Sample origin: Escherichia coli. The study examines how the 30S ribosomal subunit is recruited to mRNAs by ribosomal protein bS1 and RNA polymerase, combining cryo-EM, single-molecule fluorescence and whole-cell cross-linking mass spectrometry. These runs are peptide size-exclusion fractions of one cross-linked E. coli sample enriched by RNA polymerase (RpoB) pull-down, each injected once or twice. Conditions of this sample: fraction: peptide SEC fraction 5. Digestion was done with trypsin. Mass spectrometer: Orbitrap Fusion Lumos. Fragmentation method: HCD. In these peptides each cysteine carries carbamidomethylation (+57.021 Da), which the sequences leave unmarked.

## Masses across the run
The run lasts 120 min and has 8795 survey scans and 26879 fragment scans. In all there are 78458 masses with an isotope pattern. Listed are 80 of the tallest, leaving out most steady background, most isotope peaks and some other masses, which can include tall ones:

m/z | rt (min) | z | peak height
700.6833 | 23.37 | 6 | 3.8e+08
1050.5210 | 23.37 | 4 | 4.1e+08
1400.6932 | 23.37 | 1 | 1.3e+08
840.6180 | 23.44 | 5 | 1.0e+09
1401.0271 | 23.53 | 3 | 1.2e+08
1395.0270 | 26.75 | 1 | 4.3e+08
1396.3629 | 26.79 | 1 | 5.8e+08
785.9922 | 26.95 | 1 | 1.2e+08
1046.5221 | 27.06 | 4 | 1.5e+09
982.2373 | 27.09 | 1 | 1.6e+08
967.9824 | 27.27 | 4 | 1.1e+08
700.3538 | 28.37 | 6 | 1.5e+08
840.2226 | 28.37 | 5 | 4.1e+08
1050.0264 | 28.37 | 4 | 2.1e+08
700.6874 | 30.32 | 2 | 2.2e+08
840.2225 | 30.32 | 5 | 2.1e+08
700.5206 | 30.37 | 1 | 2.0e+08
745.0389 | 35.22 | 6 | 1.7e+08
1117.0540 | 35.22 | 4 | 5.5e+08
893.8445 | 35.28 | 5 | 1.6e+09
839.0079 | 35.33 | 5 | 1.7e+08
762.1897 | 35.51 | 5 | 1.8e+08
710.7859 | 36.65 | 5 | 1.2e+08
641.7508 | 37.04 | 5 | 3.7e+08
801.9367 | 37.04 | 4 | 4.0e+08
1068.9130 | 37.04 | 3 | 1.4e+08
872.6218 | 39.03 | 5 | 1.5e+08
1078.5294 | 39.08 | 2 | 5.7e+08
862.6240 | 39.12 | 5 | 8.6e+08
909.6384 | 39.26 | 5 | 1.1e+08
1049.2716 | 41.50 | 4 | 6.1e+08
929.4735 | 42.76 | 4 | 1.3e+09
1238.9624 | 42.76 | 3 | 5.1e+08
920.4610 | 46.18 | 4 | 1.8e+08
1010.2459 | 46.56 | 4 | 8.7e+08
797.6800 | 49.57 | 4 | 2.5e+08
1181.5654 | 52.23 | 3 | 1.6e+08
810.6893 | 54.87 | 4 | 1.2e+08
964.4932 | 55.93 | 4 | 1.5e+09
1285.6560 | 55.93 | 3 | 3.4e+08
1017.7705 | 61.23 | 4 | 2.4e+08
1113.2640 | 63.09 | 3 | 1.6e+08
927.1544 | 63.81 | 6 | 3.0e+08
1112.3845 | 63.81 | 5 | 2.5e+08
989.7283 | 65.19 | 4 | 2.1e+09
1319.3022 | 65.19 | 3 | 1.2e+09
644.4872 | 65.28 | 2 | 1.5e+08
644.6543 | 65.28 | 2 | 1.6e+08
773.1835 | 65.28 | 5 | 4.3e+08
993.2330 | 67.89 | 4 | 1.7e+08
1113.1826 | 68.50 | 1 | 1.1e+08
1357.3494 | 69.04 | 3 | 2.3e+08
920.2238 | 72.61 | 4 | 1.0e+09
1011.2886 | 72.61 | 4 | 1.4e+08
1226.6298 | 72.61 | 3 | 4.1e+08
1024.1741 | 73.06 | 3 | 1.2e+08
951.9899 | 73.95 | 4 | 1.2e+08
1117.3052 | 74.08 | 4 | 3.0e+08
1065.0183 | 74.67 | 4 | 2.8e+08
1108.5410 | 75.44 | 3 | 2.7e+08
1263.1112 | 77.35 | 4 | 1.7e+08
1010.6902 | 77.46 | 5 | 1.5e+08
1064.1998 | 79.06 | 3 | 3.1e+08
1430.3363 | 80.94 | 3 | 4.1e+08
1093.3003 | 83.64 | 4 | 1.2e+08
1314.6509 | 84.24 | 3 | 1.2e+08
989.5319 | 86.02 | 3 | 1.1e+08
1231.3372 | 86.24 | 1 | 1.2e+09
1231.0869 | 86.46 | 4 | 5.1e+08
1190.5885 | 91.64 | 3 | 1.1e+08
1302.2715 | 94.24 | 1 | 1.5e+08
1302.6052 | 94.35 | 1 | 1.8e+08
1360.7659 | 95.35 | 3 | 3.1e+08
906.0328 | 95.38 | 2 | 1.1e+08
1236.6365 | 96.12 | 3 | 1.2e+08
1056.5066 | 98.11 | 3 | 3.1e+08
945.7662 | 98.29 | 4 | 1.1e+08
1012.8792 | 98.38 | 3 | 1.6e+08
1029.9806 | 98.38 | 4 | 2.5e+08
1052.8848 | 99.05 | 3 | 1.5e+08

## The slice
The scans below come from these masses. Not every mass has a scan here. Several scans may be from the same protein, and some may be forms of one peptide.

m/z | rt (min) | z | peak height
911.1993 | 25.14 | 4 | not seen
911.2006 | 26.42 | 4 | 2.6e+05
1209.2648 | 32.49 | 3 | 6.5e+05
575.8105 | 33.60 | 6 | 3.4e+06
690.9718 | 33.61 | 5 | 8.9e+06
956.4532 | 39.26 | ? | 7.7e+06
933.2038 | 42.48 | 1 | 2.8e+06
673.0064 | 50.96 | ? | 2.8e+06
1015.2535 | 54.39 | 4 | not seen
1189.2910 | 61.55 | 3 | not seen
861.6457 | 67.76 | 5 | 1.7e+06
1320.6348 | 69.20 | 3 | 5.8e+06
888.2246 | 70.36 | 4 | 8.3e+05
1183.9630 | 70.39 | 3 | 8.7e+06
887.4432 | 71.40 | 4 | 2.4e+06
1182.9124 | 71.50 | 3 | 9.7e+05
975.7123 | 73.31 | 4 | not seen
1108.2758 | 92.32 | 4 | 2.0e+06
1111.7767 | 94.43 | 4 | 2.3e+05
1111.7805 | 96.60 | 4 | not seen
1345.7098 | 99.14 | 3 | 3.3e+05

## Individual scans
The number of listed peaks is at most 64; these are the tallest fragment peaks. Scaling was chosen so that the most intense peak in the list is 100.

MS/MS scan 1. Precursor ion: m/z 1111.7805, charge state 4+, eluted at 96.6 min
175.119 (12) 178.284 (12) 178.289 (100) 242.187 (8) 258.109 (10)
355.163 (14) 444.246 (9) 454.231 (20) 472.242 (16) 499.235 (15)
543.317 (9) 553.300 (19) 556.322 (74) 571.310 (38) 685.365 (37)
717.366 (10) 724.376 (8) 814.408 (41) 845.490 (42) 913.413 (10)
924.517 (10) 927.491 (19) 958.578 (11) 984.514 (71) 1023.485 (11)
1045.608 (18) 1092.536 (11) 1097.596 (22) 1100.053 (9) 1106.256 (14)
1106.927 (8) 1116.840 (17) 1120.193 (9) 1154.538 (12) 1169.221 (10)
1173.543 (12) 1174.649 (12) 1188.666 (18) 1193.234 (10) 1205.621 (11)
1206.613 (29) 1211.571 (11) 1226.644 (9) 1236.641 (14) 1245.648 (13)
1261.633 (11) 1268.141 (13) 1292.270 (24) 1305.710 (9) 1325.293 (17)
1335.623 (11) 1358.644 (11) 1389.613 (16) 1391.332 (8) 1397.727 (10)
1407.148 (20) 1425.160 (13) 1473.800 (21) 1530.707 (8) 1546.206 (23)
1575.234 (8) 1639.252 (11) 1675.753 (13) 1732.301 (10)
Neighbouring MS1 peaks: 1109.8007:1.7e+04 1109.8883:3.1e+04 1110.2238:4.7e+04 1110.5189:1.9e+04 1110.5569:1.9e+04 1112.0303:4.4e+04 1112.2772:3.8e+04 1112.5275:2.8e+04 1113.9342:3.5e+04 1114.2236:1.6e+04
Peptide candidates: unassigned

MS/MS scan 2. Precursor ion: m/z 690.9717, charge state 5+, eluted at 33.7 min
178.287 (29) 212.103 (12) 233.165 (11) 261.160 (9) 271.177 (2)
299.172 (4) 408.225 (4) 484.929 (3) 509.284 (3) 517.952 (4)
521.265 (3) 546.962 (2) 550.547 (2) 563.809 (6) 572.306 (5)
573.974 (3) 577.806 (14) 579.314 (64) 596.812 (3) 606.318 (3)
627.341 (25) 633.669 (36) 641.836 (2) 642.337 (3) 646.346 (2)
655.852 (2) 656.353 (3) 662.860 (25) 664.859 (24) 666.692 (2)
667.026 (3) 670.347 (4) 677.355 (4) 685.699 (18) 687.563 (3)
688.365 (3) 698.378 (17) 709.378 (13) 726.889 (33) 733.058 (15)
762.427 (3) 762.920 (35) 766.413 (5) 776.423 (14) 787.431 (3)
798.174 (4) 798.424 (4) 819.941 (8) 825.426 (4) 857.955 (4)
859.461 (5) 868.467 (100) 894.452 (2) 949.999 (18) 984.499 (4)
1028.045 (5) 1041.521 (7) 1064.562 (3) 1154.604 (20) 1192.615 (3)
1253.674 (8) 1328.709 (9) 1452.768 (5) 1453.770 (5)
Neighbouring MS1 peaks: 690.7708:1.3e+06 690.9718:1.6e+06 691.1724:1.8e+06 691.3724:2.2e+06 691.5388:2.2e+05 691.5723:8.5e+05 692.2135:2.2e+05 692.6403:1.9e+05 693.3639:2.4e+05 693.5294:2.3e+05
Peptide candidates: unknown

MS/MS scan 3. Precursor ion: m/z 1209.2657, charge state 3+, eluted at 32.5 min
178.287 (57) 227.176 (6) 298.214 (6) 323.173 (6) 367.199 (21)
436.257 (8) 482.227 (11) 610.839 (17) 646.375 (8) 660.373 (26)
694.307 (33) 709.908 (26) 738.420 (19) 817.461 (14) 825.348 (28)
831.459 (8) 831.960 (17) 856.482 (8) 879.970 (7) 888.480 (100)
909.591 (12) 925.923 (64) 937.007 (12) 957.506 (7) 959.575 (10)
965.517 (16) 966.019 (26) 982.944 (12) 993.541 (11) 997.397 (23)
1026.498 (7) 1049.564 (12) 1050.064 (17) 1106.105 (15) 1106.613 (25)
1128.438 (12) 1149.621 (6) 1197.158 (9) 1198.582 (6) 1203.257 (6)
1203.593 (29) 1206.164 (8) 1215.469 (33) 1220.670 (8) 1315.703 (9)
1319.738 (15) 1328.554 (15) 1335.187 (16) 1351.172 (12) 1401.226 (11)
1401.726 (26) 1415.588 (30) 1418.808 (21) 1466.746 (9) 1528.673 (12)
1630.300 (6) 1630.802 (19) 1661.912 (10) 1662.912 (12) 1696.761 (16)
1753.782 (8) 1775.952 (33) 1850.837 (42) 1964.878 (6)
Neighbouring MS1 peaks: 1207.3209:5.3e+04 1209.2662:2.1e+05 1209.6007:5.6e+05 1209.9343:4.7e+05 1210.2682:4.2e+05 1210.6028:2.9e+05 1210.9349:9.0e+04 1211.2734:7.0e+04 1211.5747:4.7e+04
Peptide candidates:
* IIAVGHQHHLNVVGWNPGPALSISMGDMPDDGYK [99%]
From: Putative glucose-6-phosphate 1-epimerase (yeaD, P39173)
Assigned peaks: b16^2+ = 888.480, y18^2+ = 925.923, y18 = 1850.837, b16 = 1775.952, y11 = 1215.469, y6 = 694.307, y13 = 1415.588, precursor-NH3^3+ = 1203.593, y7 = 825.348, b12^2+ = 660.373, b13^2+ = 709.908, b27^2+ isotope = 1401.726, b18^2+ isotope = 966.019, b21^2+ isotope = 1106.613, y9 = 997.397, b13 = 1418.808, y3 = 367.199, b14^2+ = 738.420, b31^2+ isotope = 1630.802, b20^2+ isotope = 1050.064, b11^2+ = 610.839, b26-NH3^2+ = 1335.187, y16 = 1696.761, b18^2+ = 965.517, b21^2+ = 1106.105, b12 = 1319.738, y12 = 1328.554, b17^2+ = 937.007, y10 = 1128.438, y19^2+ = 982.944, b15 isotope = 1662.912, y14 = 1528.673, b20^2+ = 1049.564, b9 = 993.541, y4 = 482.227, b27^2+ = 1401.226, b15 = 1661.912, b28^2+ = 1466.746, b23-H2O^2+ = 1197.158, b23^2+ = 1206.164, b15^2+ = 831.459, b8 = 856.482, internal-PGPAL = 436.257, y17 = 1753.782, b11 = 1220.670, b16-NH3^2+ = 879.970, internal-PGPA = 323.173, b22^2+ = 1149.621, b31^2+ = 1630.300, y19 = 1964.878, precursor-H2O^3+ = 1203.257, b2 = 227.176, b3 = 298.214

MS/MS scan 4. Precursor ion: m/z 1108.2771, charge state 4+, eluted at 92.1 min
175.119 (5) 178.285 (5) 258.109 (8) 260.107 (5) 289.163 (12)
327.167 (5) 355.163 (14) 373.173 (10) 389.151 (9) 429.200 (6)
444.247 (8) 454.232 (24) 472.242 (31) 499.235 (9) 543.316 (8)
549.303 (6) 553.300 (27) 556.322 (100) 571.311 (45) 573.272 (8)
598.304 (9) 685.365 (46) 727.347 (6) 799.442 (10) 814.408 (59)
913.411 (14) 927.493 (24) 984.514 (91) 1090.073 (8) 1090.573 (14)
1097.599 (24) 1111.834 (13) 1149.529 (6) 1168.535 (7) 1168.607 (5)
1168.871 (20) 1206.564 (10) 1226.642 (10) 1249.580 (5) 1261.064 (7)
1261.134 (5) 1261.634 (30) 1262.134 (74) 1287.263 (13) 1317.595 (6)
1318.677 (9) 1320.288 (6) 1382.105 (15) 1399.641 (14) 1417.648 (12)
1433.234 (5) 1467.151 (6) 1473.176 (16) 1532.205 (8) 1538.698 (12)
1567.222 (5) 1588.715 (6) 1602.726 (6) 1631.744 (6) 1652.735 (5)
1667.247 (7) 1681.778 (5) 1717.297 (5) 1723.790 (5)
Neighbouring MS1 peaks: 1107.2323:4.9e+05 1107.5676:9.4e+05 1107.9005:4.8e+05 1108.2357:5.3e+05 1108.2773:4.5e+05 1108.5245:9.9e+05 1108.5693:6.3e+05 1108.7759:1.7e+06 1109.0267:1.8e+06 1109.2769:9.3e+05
Peptide candidates:
* EGSVVVPVCAAVEADIAELDDEERDEFMQELGLEEPGLNR [99%]
From: Ribosome-binding ATPase YchF (ychF, P0ABU3)
Assigned peaks: y5 = 556.322, y9 = 984.514, y7 = 814.408, y6 = 685.365, b6 = 571.311, b5 = 472.242, b6-H2O = 553.300, b5-H2O = 454.232, y10 = 1097.599, y8 = 927.493, y31^3+ isotope = 1168.871, b27^2+ = 1473.176, b26^2+ = 1399.641, b4-H2O = 355.163, y34^3+ = 1287.263, y24^2+ = 1417.648, b28^2+ = 1538.698, y2 = 289.163, y11 = 1226.642, b4 = 373.173, internal-PVCAA = 499.235, internal-MQE = 389.151, internal-PVCAAV = 598.304, internal-QE = 258.109, a5 = 444.247, a6 = 543.316, y31^3+ = 1168.535, b30^2+ = 1667.247, y21^2+ = 1261.064, y28^2+ = 1631.744, y35^3+ = 1320.288, b29^2+ = 1602.726, internal-EADI = 429.200, y10^2+ = 549.303, y27^2+ = 1567.222, b12 = 1168.607, internal-VC = 260.107, b31^2+ = 1723.790, y1 = 175.119

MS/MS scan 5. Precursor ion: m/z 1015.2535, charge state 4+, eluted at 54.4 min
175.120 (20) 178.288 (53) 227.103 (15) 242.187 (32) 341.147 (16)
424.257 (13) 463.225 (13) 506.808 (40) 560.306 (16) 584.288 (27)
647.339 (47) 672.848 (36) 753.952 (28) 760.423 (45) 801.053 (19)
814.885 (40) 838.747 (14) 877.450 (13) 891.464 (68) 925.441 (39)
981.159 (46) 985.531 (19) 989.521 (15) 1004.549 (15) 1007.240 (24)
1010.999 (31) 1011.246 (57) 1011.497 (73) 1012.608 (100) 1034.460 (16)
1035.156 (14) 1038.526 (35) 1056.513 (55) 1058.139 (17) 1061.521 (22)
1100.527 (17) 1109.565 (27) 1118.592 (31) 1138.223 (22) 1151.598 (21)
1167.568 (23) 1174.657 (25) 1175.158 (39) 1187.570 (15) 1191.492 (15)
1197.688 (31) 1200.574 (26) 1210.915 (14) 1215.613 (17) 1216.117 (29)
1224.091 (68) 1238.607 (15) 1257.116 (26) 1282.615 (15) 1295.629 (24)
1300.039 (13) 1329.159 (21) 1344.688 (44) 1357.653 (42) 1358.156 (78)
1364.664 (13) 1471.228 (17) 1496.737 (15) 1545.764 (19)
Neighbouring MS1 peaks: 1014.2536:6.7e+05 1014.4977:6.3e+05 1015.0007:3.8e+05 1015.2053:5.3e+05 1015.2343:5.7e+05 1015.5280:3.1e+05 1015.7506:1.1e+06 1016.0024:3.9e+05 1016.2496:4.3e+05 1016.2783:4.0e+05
Peptide candidates:
* RPPSSDVDAIEAENFESGGALKEISNPENLMLSE[+14.0157]ELR [20%]
* RPPSSDVDAIEAENFESGGALKEISNPENLMLSEE[+14.0157]LR [20%]
From: ECF RNA polymerase sigma-E factor (rpoE, P0AGB8), if the peptide is right
Assigned peaks, taking the likeliest candidate: b26^2+ isotope = 1358.156, precursor-NH3^4+ 2nd isotope = 1011.497, y7 = 891.464, precursor-NH3^4+ isotope = 1011.246, b30^3+ = 1056.513, y5 = 647.339, y6 = 760.423, y11 = 1344.688, b26^2+ = 1357.653, b15^2+ = 814.885, b9 = 925.441, y11^2+ = 672.848, b10 = 1038.526, y9 = 1118.592, precursor-NH3^4+ = 1010.999, y22^2+ isotope = 1216.117, b11^2+ = 584.288, b24^2+ = 1257.116, b23^2+ = 1200.574, b11 = 1167.568, y1 = 175.120, y13 = 1545.764, y22^2+ = 1215.613, y4 = 560.306, internal-NPE = 341.147, b12 = 1238.607, y8 = 1004.549, b9^2+ = 463.225

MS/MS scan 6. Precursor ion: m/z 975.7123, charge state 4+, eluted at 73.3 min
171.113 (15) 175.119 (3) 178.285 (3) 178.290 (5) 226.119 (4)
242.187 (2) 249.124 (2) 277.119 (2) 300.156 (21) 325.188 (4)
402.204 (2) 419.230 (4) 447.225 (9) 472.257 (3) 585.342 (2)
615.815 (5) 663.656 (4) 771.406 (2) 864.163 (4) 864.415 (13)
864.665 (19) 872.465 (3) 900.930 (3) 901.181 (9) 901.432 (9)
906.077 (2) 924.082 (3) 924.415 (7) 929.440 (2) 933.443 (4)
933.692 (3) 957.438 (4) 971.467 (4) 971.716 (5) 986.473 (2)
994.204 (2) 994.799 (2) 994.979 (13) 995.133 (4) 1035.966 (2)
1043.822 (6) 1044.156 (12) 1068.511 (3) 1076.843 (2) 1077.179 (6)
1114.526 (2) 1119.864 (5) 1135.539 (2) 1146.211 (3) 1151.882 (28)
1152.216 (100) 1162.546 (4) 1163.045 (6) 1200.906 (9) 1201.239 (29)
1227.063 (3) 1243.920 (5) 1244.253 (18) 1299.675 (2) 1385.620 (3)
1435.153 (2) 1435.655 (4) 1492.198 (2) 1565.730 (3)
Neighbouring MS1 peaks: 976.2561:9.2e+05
Peptide candidates:
* GLEFPQVFIVGMEEGMFPSQMSLDEGGRLEEERR [90%]
From: DNA helicase II (uvrD, P03018)
Assigned peaks: y30^3+ isotope = 1152.216, y31^3+ isotope = 1201.239, y30^3+ = 1151.882, b3 = 300.156, y32^3+ isotope = 1244.253, b2 = 171.113, y17^2+ = 994.979, y27^3+ isotope = 1044.156, y31^3+ = 1200.906, b4 = 447.225, y31^4+ isotope = 901.181, y31^4+ 2nd isotope = 901.432, y24^3+ isotope = 924.415, y20^2+ isotope = 1163.045, y28^3+ isotope = 1077.179, y27^3+ = 1043.822, y32^3+ = 1243.920, precursor-NH3^4+ isotope = 971.716, y10^2+ = 615.815, a4 = 419.230, y26^3+ isotope = 995.133, y25^2+ isotope = 1435.655, precursor-NH3^4+ = 971.467, y17^3+ = 663.656, y20^2+ = 1162.546, internal-PQV = 325.188, y31^4+ = 900.930, y1 = 175.119, y24^2+ = 1385.620, y18^2+ = 1068.511, y21^2+ = 1227.063, y24^3+ = 924.082, internal-FPQV = 472.257, b7 = 771.406, internal-PQVFI = 585.342, y17-NH3^2+ = 986.473, y25^2+ = 1435.153, y28^3+ = 1076.843, y26^3+ = 994.799

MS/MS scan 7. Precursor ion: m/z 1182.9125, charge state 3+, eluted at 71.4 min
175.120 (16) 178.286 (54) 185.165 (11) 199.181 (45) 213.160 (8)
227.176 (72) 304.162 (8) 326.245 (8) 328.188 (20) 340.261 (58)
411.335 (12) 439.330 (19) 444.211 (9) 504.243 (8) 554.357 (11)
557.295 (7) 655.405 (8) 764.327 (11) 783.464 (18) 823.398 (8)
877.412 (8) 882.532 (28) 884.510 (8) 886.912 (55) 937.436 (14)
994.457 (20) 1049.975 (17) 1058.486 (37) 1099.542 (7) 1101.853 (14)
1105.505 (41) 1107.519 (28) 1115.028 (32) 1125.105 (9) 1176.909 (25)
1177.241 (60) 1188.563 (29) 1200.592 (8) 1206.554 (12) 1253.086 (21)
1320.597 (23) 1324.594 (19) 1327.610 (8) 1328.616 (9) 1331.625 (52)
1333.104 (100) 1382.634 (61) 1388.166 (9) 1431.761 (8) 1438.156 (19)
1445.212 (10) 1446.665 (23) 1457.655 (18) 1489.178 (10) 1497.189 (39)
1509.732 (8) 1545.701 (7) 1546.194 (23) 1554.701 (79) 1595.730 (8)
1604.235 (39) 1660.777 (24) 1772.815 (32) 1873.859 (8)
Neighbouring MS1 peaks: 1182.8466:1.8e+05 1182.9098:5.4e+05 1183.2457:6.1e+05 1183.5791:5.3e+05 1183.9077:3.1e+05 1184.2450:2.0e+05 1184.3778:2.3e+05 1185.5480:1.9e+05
Peptide candidates:
* LILVDTQVCEFIQNTPAFHNTPMLMEAEER [99%]
From: Uncharacterized protein YfeD (yfeD, P27238)
Assigned peaks: y22^2+ = 1333.104, y26^2+ = 1554.701, b2 = 227.176, y23^2+ = 1382.634, precursor-NH3^3+ = 1177.241, b3 = 340.261, y15^2+ = 886.912, a2 = 199.181, y9 = 1105.505, y25^2+ = 1497.189, y27^2+ = 1604.235, y18^2+ = 1058.486, y15 = 1772.815, y19^2+ = 1115.028, y20^2+ = 1188.563, b8 = 882.532, y28^3+ = 1107.519, precursor-H2O^3+ = 1176.909, y28^2+ = 1660.777, y26-NH3^2+ = 1546.194, y11 = 1320.597, y24^2+ = 1446.665, y21^2+ = 1253.086, internal-LVD = 328.188, y17^2+ = 994.457, y22-NH3^2+ = 1324.594, b4 = 439.330, y24-NH3^2+ = 1438.156, y12 = 1457.655, b7 = 783.464, y18-NH3^2+ = 1049.975, y1 = 175.120, y16^2+ = 937.436, a4 = 411.335, y10 = 1206.554, b5 = 554.357, internal-LV-CO = 185.165, y6 = 764.327, internal-VDTQ = 444.211, y16 = 1873.859, y27-NH3^2+ = 1595.730, b12 = 1431.761, b6 = 655.405, y2 = 304.162, y4 = 504.243, internal-LV = 213.160, y7 = 877.412, internal-ILV = 326.245, y26-H2O^2+ = 1545.701

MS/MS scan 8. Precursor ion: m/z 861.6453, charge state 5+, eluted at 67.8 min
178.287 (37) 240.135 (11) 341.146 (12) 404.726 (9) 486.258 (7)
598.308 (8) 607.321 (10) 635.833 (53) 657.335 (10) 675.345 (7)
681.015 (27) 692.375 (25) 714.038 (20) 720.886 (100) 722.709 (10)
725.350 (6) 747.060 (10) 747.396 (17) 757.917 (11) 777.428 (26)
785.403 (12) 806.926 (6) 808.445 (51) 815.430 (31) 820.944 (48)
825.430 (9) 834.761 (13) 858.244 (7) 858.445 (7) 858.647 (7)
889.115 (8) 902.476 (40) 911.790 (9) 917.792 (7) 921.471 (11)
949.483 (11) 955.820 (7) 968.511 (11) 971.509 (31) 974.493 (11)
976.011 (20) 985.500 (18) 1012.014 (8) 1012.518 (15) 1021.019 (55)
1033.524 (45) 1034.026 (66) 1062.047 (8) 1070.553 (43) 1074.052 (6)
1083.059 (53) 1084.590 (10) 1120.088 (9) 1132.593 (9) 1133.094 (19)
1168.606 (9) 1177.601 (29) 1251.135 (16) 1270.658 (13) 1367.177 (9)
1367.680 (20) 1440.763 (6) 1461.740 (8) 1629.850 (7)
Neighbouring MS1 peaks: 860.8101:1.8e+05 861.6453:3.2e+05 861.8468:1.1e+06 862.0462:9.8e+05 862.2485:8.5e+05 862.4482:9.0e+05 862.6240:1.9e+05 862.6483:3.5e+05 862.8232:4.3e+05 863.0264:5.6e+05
Peptide candidates:
* EKPTFLVANKTDGLDPDQAVVDFYSLGLGEIYPIAASHGR [90%]
From: GTPase Der (der, P0A6P6)
Assigned peaks: y14^2+ = 720.886, y19^2+ isotope = 1034.026, b19^2+ = 1021.019, y20^2+ = 1083.059, y12^2+ = 635.833, y8 = 808.445, y16^2+ = 820.944, y19^2+ = 1033.524, b20^2+ = 1070.553, y17^2+ = 902.476, y9 = 971.509, b15^2+ = 815.430, b22^2+ = 1177.601, b19^3+ = 681.015, y15^2+ = 777.428, y13^2+ = 692.375, y18^2+ = 976.011, b20^3+ = 714.038, b25-NH3^2+ = 1367.680, y21^2+ isotope = 1133.094, b18^2+ = 985.500, b21^3+ isotope = 747.396, b23^2+ = 1251.135, b19-H2O^2+ isotope = 1012.518, y12 = 1270.658, internal-PDQ = 341.146, b22^3+ = 785.403, b2-H2O = 240.135, b14^2+ = 757.917, b27^3+ = 974.493, b17^2+ = 921.471, b21^3+ = 747.060, b18^3+ = 657.335, y11^2+ = 607.321, y10 = 1084.590, b21^2+ = 1120.088, b25-H2O^2+ = 1367.177, y8^2+ = 404.726, y21^2+ = 1132.593, b22-H2O^2+ = 1168.606, b19-H2O^2+ = 1012.014, b20-NH3^2+ = 1062.047, y6 = 598.308, y9^2+ = 486.258, precursor-NH3^5+ 2nd isotope = 858.647, b15 = 1629.850, precursor-NH3^5+ = 858.244, b25^3+ = 917.792, precursor-NH3^5+ isotope = 858.445, y14 = 1440.763, y20-H2O^2+ = 1074.052

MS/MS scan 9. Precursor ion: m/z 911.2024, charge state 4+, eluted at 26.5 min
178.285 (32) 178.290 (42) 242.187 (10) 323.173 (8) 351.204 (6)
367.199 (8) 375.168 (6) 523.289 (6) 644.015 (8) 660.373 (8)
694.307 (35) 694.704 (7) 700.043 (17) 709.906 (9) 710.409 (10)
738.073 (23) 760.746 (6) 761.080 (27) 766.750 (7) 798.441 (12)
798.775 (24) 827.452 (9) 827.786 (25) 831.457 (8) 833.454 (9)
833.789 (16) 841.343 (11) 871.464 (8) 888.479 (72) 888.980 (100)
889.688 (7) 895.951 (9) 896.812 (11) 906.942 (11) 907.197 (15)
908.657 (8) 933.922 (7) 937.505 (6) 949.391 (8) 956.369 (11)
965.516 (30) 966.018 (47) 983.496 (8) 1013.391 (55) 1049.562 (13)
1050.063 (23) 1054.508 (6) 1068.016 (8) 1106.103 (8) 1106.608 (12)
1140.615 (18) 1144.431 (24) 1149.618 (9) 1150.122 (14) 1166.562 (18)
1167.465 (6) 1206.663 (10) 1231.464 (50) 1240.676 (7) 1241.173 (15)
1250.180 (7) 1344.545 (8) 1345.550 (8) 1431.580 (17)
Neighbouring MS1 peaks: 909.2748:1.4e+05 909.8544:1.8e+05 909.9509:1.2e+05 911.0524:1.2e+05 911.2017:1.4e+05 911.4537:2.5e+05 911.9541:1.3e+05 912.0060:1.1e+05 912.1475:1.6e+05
Against scan 3, the neutral mass is about 16.01 Da heavier. The peaks in common include that scan's b15^2+, b16^2+, b18^2+, b20^2+, b21^2+, b22^2+, y3 and y6. Shifted by that mass: scan 3's y7 to 841.343, y9 to 1013.391, y10 to 1144.431, y11 to 1231.464, y12 to 1344.545.
Peptide candidates:
* IIAVGHQHHLNVVGWNPGPALSISMGDM[+15.9949]PDDGYK [90%]
From: Putative glucose-6-phosphate 1-epimerase (yeaD, P39173)
Assigned peaks: b16^2+ isotope = 888.980, b16^2+ = 888.479, y9 = 1013.391, y11 = 1231.464, b18^2+ isotope = 966.018, y6 = 694.307, b18^2+ = 965.516, y10 = 1144.431, b20^2+ isotope = 1050.063, b22-H2O^2+ = 1140.615, y13 = 1431.580, b20^3+ = 700.043, b24^3+ isotope = 833.789, precursor-NH3^4+ isotope = 907.197, b24-NH3^2+ = 1241.173, b22^2+ isotope = 1150.122, b20^2+ = 1049.562, b21^2+ isotope = 1106.608, y7 = 841.343, precursor-NH3^4+ = 906.942, y8 = 956.369, b13^2+ isotope = 710.409, b13^2+ = 709.906, b24^3+ = 833.454, b22^2+ = 1149.618, y12 isotope = 1345.550, b15^2+ = 831.457, b21^2+ = 1106.103, y12 = 1344.545, y3 = 367.199, b28^3+ = 983.496, y9-CH4SO = 949.391, b12^2+ = 660.373, b18^3+ = 644.015, internal-PGPA = 323.173, b22^3+ = 766.750, y18^2+ = 933.922, b24-H2O^2+ = 1240.676, internal-PGPALS = 523.289, y11-CH4SO = 1167.465

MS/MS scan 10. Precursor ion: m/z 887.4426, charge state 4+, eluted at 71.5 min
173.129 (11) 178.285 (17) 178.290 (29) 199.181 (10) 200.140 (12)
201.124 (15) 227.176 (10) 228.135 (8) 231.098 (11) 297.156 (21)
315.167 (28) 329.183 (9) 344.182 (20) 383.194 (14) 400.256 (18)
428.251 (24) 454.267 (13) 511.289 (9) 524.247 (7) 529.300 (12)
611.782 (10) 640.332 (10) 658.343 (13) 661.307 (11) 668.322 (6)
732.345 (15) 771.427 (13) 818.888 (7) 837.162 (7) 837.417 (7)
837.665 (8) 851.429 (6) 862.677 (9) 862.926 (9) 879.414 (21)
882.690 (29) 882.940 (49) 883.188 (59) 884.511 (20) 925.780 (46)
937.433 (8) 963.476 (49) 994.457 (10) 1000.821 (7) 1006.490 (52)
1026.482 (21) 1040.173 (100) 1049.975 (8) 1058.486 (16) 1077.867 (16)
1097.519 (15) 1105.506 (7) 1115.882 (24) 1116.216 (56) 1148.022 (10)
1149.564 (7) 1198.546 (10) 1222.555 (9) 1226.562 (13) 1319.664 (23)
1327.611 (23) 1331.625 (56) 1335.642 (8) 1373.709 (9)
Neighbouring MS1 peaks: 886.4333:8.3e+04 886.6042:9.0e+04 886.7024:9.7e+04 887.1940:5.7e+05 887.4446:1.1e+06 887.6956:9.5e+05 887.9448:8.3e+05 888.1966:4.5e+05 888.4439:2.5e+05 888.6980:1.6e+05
Peptide candidates:
* VTNLTELLPGITHEQVCEAITEAFFAHYGER at M+1 [90%]
From: Lipoate-protein ligase A (lplA, P32099)
Assigned peaks: y27^3+ = 1040.173, precursor-NH3^4+ isotope = 883.188, y23^2+ = 1331.625, y29^3+ isotope = 1116.216, y26^3+ = 1006.490, precursor-NH3^4+ = 882.940, y25^3+ = 963.476, y24^3+ = 925.780, precursor-H2O^4+ = 882.690, b3 = 315.167, y29^3+ = 1115.882, b4 = 428.251, y11 = 1327.611, y8 = 1026.482, y7 = 879.414, b3-H2O = 297.156, b8 = 884.511, internal-LTE = 344.182, a4 = 400.256, y28^3+ = 1077.867, y6 = 732.345, b2 = 201.124, y9 = 1097.519, b7 = 771.427, y10 = 1226.562, b6 = 658.343, b5 = 529.300, internal-NL-CO = 200.140, a2 = 173.129, internal-TE = 231.098, y5 = 661.307, internal-LL-CO = 199.181, internal-LL = 227.176, b6-H2O = 640.332, internal-TNL = 329.183, b5-H2O = 511.289, internal-NL = 228.135, y29^4+ 2nd isotope = 837.665, y29^4+ isotope = 837.417, y29^4+ = 837.162, y30^3+ = 1149.564, y4 = 524.247

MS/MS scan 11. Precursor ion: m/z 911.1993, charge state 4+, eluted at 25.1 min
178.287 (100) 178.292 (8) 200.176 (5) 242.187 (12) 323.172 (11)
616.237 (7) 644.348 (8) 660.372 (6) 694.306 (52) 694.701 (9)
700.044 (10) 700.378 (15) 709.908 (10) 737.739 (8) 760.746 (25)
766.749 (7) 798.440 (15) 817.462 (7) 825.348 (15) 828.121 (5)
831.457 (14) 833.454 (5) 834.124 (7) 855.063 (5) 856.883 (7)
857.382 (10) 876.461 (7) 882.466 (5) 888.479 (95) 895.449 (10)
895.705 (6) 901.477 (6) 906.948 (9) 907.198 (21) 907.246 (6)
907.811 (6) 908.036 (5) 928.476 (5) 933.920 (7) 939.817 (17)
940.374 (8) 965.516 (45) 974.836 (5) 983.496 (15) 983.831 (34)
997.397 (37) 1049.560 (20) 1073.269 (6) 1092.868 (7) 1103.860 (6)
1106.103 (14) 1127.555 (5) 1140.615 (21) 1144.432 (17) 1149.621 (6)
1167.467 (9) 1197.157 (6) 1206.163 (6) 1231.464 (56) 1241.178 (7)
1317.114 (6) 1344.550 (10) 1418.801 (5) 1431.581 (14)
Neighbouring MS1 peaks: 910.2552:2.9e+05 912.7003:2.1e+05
The same precursor as scan 9. A modification may sit on another residue here, which would move the fragments between the two sites. Shared peaks include that scan's b24^3+, b28^3+, y6, y10, y11, y12, y13 and y18^2+.
Peptide candidates:
* IIAVGHQHHLNVVGWNPGPALSISM[+15.9949]GDMPDDGYK [90%]
From: Putative glucose-6-phosphate 1-epimerase (yeaD, P39173)
Assigned peaks: b16^2+ = 888.479, y11 = 1231.464, y6 = 694.306, b18^2+ = 965.516, y9 = 997.397, b28^3+ isotope = 983.831, b22-H2O^2+ = 1140.615, precursor-NH3^4+ isotope = 907.198, b20^2+ = 1049.560, y10 = 1144.432, b27^3+ = 939.817, b20^3+ isotope = 700.378, y7 = 825.348, b28^3+ = 983.496, b15^2+ = 831.457, b21^2+ = 1106.103, y13 = 1431.581, internal-PGPA = 323.172, b13^2+ = 709.908, y12 = 1344.550, b20^3+ = 700.044, y16^2+ isotope = 857.382, precursor-NH3^4+ = 906.948, y11-CH4SO = 1167.467, b21^3+ = 737.739, y8 = 940.374, y16^2+ = 856.883, y11^2+ = 616.237, b22^3+ = 766.749, y18^2+ = 933.920, b23-H2O^2+ = 1197.157, b12^2+ = 660.372, b23^2+ = 1206.163, b22^2+ = 1149.621, b26^3+ = 901.477, b25^3+ = 882.466, b24^3+ = 833.454, b13 = 1418.801

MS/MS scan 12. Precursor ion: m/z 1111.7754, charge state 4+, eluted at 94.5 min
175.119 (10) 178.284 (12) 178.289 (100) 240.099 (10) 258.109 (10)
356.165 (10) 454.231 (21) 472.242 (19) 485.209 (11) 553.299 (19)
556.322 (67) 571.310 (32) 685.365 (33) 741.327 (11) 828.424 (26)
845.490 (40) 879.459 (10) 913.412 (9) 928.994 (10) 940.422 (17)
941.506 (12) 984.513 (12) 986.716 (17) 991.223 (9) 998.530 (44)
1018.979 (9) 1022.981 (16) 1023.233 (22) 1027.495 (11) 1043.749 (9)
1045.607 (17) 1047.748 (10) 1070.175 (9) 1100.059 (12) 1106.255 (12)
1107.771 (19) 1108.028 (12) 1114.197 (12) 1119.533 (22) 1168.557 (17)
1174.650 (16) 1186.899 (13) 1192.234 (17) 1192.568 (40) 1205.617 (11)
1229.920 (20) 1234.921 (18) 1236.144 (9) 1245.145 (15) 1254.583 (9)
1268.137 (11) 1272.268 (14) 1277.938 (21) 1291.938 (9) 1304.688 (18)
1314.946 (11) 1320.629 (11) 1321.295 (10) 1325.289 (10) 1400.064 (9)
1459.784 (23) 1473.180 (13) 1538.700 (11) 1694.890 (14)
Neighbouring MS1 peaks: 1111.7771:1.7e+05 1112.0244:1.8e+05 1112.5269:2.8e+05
Peptide candidates:
* EGSVVVPVCAAVEADIAELDDEERDEFMQELGLE[+14.0157]EPGLNR [40%]
From: Ribosome-binding ATPase YchF (ychF, P0ABU3), if the peptide is right
Assigned peaks: y5 = 556.322, y9 = 998.530, y6 = 685.365, b6 = 571.310, y7 = 828.424, b5-H2O = 454.231, b6-H2O = 553.299, b5 = 472.242, b27^2+ = 1473.180, y8 = 941.506, b28^2+ = 1538.700, y1 = 175.119, y34^3+ = 1291.938

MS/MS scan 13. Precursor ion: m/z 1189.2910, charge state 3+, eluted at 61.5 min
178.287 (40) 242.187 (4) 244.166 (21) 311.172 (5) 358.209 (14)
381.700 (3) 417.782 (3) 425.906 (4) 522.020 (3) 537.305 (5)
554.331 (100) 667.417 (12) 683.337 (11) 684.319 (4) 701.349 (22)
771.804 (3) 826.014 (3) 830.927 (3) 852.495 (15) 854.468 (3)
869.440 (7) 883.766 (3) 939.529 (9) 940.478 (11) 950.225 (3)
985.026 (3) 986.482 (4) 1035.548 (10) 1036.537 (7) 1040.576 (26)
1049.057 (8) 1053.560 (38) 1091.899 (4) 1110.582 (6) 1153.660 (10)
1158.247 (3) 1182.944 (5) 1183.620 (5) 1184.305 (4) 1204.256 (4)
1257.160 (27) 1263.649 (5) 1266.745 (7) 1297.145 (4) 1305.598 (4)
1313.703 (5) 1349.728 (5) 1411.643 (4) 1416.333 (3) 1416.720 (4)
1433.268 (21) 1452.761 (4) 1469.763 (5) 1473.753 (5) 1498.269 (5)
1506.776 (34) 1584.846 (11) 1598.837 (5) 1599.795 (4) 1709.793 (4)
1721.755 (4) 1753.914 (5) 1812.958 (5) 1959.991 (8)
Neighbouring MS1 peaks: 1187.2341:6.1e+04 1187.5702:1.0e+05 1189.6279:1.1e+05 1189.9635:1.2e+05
Peptide candidates:
* TIATENAPAAIGPYVQGVDLGNM[+15.9949]IITSGQIPVNPK [99%]
From: 2-iminobutanoate/2-iminopropanoate deaminase (ridA, P0AF93)
Assigned peaks: y5 = 554.331, b11 = 1053.560, y24^2+ = 1257.160, y10 = 1040.576, b7 = 701.349, y28^2+ = 1433.268, y2 = 244.166, y8 = 852.495, y3 = 358.209, y6 = 667.417, y15 = 1584.846, b7-H2O = 683.337, b10 = 940.478, b11-H2O = 1035.548, y11 = 1153.660, y9 = 939.529, y20^2+ = 1049.057, b11-NH3 = 1036.537, y12 = 1266.745, b9 = 869.440, b12 = 1110.582, b15 = 1469.763, y25^2+ = 1313.703, y17 = 1812.958, y5-NH3 = 537.305, b18 = 1753.914, internal-PVN = 311.172, precursor-NH3^3+ = 1183.620, b7-NH3 = 684.319, y19^2+ = 985.026

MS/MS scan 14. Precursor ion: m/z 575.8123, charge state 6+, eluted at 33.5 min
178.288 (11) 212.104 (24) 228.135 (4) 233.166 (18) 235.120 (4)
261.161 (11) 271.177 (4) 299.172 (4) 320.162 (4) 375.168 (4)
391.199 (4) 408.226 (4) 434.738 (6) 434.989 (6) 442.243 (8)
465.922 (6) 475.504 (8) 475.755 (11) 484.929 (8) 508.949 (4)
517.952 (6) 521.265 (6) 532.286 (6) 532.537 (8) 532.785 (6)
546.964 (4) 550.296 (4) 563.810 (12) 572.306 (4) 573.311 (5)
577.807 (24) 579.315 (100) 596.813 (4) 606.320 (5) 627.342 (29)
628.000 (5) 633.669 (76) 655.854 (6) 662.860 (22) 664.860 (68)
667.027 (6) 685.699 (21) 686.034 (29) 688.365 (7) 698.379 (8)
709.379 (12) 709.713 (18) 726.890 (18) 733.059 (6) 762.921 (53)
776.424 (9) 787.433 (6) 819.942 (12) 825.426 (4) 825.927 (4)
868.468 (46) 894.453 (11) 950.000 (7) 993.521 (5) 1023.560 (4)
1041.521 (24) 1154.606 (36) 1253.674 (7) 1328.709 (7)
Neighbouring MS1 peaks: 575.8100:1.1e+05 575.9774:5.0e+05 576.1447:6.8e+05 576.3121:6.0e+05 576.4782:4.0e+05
Peptide candidates: unidentified

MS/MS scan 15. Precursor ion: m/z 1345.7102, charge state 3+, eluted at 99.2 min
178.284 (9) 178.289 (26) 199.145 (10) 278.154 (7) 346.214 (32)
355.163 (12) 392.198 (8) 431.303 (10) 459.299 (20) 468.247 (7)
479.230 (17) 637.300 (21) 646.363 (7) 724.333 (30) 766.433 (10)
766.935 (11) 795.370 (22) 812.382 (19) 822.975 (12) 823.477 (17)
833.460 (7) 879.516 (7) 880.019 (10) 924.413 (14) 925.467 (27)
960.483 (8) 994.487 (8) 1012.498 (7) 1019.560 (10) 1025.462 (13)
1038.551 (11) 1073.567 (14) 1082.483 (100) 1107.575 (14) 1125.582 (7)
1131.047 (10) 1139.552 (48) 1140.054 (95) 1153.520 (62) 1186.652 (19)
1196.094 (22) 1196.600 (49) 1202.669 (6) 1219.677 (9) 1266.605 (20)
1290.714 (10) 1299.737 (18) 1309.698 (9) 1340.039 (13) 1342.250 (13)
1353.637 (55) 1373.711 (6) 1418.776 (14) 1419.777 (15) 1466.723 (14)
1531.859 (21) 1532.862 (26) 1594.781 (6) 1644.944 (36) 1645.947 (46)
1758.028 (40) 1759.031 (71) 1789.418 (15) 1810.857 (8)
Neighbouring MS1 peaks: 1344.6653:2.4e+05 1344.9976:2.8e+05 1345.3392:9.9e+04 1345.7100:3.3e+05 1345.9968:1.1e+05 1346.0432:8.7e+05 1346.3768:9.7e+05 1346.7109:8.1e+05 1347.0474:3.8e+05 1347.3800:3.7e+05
Peptide candidates:
* VVFIPNYSVSLAQLIIPAADLSEQISLAGTEASGTSNMK [99%]
From: Glycogen phosphorylase (glgP, P0AC86)
Assigned peaks: y11 = 1082.483, y23^2+ isotope = 1140.054, b16 isotope = 1759.031, y12 = 1153.520, y14 = 1353.637, y24^2+ isotope = 1196.600, y23^2+ = 1139.552, b15 isotope = 1645.947, b16 = 1758.028, b15 = 1644.944, b3 = 346.214, y7 = 724.333, b14 isotope = 1532.862, y8 = 795.370, y24^2+ = 1196.094, b14 = 1531.859, y6 = 637.300, b4 = 459.299, y13 = 1266.605, y4 = 479.230, b13 isotope = 1419.777, y15 = 1466.723, y9 = 924.413, b13 = 1418.776, y10 = 1025.462, precursor-NH3^3+ = 1340.039, internal-PAAD = 355.163, b12 = 1290.714, b2 = 199.145, a4 = 431.303, y23-NH3^2+ = 1131.047, b9 = 1019.560, b11 = 1219.677, y3 = 392.198, y18 = 1810.857, y2 = 278.154, b7 = 833.460, internal-PAADL = 468.247, y16 = 1594.781

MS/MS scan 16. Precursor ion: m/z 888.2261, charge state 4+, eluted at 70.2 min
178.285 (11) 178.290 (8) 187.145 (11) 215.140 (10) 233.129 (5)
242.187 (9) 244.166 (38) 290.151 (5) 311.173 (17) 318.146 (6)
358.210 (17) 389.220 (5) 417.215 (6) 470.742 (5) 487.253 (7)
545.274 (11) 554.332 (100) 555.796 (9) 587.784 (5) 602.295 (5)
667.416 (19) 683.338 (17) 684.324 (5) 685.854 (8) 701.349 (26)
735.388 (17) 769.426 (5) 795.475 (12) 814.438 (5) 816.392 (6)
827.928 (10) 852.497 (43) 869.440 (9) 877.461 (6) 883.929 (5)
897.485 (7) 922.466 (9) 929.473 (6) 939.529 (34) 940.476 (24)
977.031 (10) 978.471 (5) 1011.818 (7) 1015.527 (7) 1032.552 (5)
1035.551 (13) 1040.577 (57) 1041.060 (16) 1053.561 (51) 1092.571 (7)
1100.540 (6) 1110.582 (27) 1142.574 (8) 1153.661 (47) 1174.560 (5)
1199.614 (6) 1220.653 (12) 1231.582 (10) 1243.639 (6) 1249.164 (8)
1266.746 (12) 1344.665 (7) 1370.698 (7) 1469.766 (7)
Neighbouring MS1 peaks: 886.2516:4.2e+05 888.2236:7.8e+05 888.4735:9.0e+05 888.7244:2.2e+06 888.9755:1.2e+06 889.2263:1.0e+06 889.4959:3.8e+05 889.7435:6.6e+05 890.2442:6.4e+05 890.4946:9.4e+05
Against scan 13, the neutral mass is about 15.98 Da lighter. Shared peaks include scan 13's y3, y5, y6, y8, y9, y10, y11 and y12. Shifted by that mass, divided by the ion's charge: scan 13's y19^2+ to 977.031, y20^2+ to 1041.060, y24^2+ to 1249.164.
Peptide candidates:
* TIATENAPAAIGPYVQGVDLGNMIITSGQIPVNPK [99%]
From: 2-iminobutanoate/2-iminopropanoate deaminase (ridA, P0AF93)
Assigned peaks: y5 = 554.332, y10 = 1040.577, b11 = 1053.561, y11 = 1153.661, y8 = 852.497, y2 = 244.166, y9 = 939.529, b12 = 1110.582, b7 = 701.349, b10 = 940.476, y6 = 667.416, y3 = 358.210, b7-H2O = 683.338, internal-PVN = 311.173, y20^2+ = 1041.060, b11-H2O = 1035.551, y23^2+ = 1220.653, y7 = 795.475, y12 = 1266.746, internal-PYVQG = 545.274, a2 = 187.145, b2 = 215.140, y19^2+ = 977.031, b9 = 869.440, b10-H2O = 922.466, y24^2+ = 1249.164, b14 = 1370.698, b15 = 1469.766, b12-H2O = 1092.571, internal-GPY = 318.146, internal-GPYV = 417.215, b7-NH3 = 684.324, y20-NH3^2+ = 1032.552

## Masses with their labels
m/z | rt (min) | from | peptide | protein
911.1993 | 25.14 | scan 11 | IIAVGHQHHLNVVGWNPGPALSISM[+15.9949]GDMPDDGYK | yeaD
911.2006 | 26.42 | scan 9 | IIAVGHQHHLNVVGWNPGPALSISMGDM[+15.9949]PDDGYK | yeaD
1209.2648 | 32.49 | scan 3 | IIAVGHQHHLNVVGWNPGPALSISMGDMPDDGYK | yeaD
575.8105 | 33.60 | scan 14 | not assigned | -
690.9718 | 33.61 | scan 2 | not assigned | -
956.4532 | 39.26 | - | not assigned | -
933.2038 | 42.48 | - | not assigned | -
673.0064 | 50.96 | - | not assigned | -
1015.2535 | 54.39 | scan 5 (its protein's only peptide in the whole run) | RPPSSDVDAIEAENFESGGALKEISNPENLMLSE[+14.0157]ELR (only a guess) | rpoE, if the peptide is right (rests on one peptide)
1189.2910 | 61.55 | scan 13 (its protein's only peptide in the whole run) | TIATENAPAAIGPYVQGVDLGNM[+15.9949]IITSGQIPVNPK | ridA (rests on one peptide)
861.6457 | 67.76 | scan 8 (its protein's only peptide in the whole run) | EKPTFLVANKTDGLDPDQAVVDFYSLGLGEIYPIAASHGR | der (rests on one peptide)
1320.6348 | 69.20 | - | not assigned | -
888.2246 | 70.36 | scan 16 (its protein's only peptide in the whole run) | TIATENAPAAIGPYVQGVDLGNMIITSGQIPVNPK | ridA (rests on one peptide)
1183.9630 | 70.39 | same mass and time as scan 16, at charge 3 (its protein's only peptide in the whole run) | TIATENAPAAIGPYVQGVDLGNMIITSGQIPVNPK | ridA (rests on one peptide)
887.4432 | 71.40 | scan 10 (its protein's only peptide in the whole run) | VTNLTELLPGITHEQVCEAITEAFFAHYGER at M+1 | lplA (rests on one peptide)
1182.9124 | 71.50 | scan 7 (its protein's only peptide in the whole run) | LILVDTQVCEFIQNTPAFHNTPMLMEAEER | yfeD (rests on one peptide)
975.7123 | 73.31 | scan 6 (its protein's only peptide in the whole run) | GLEFPQVFIVGMEEGMFPSQMSLDEGGRLEEERR | uvrD (rests on one peptide)
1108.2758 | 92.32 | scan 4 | EGSVVVPVCAAVEADIAELDDEERDEFMQELGLEEPGLNR | ychF
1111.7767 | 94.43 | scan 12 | EGSVVVPVCAAVEADIAELDDEERDEFMQELGLE[+14.0157]EPGLNR (only a guess) | ychF, if the peptide is right
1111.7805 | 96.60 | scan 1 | not assigned | -
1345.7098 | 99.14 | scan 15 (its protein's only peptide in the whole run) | VVFIPNYSVSLAQLIIPAADLSEQISLAGTEASGTSNMK | glgP (rests on one peptide)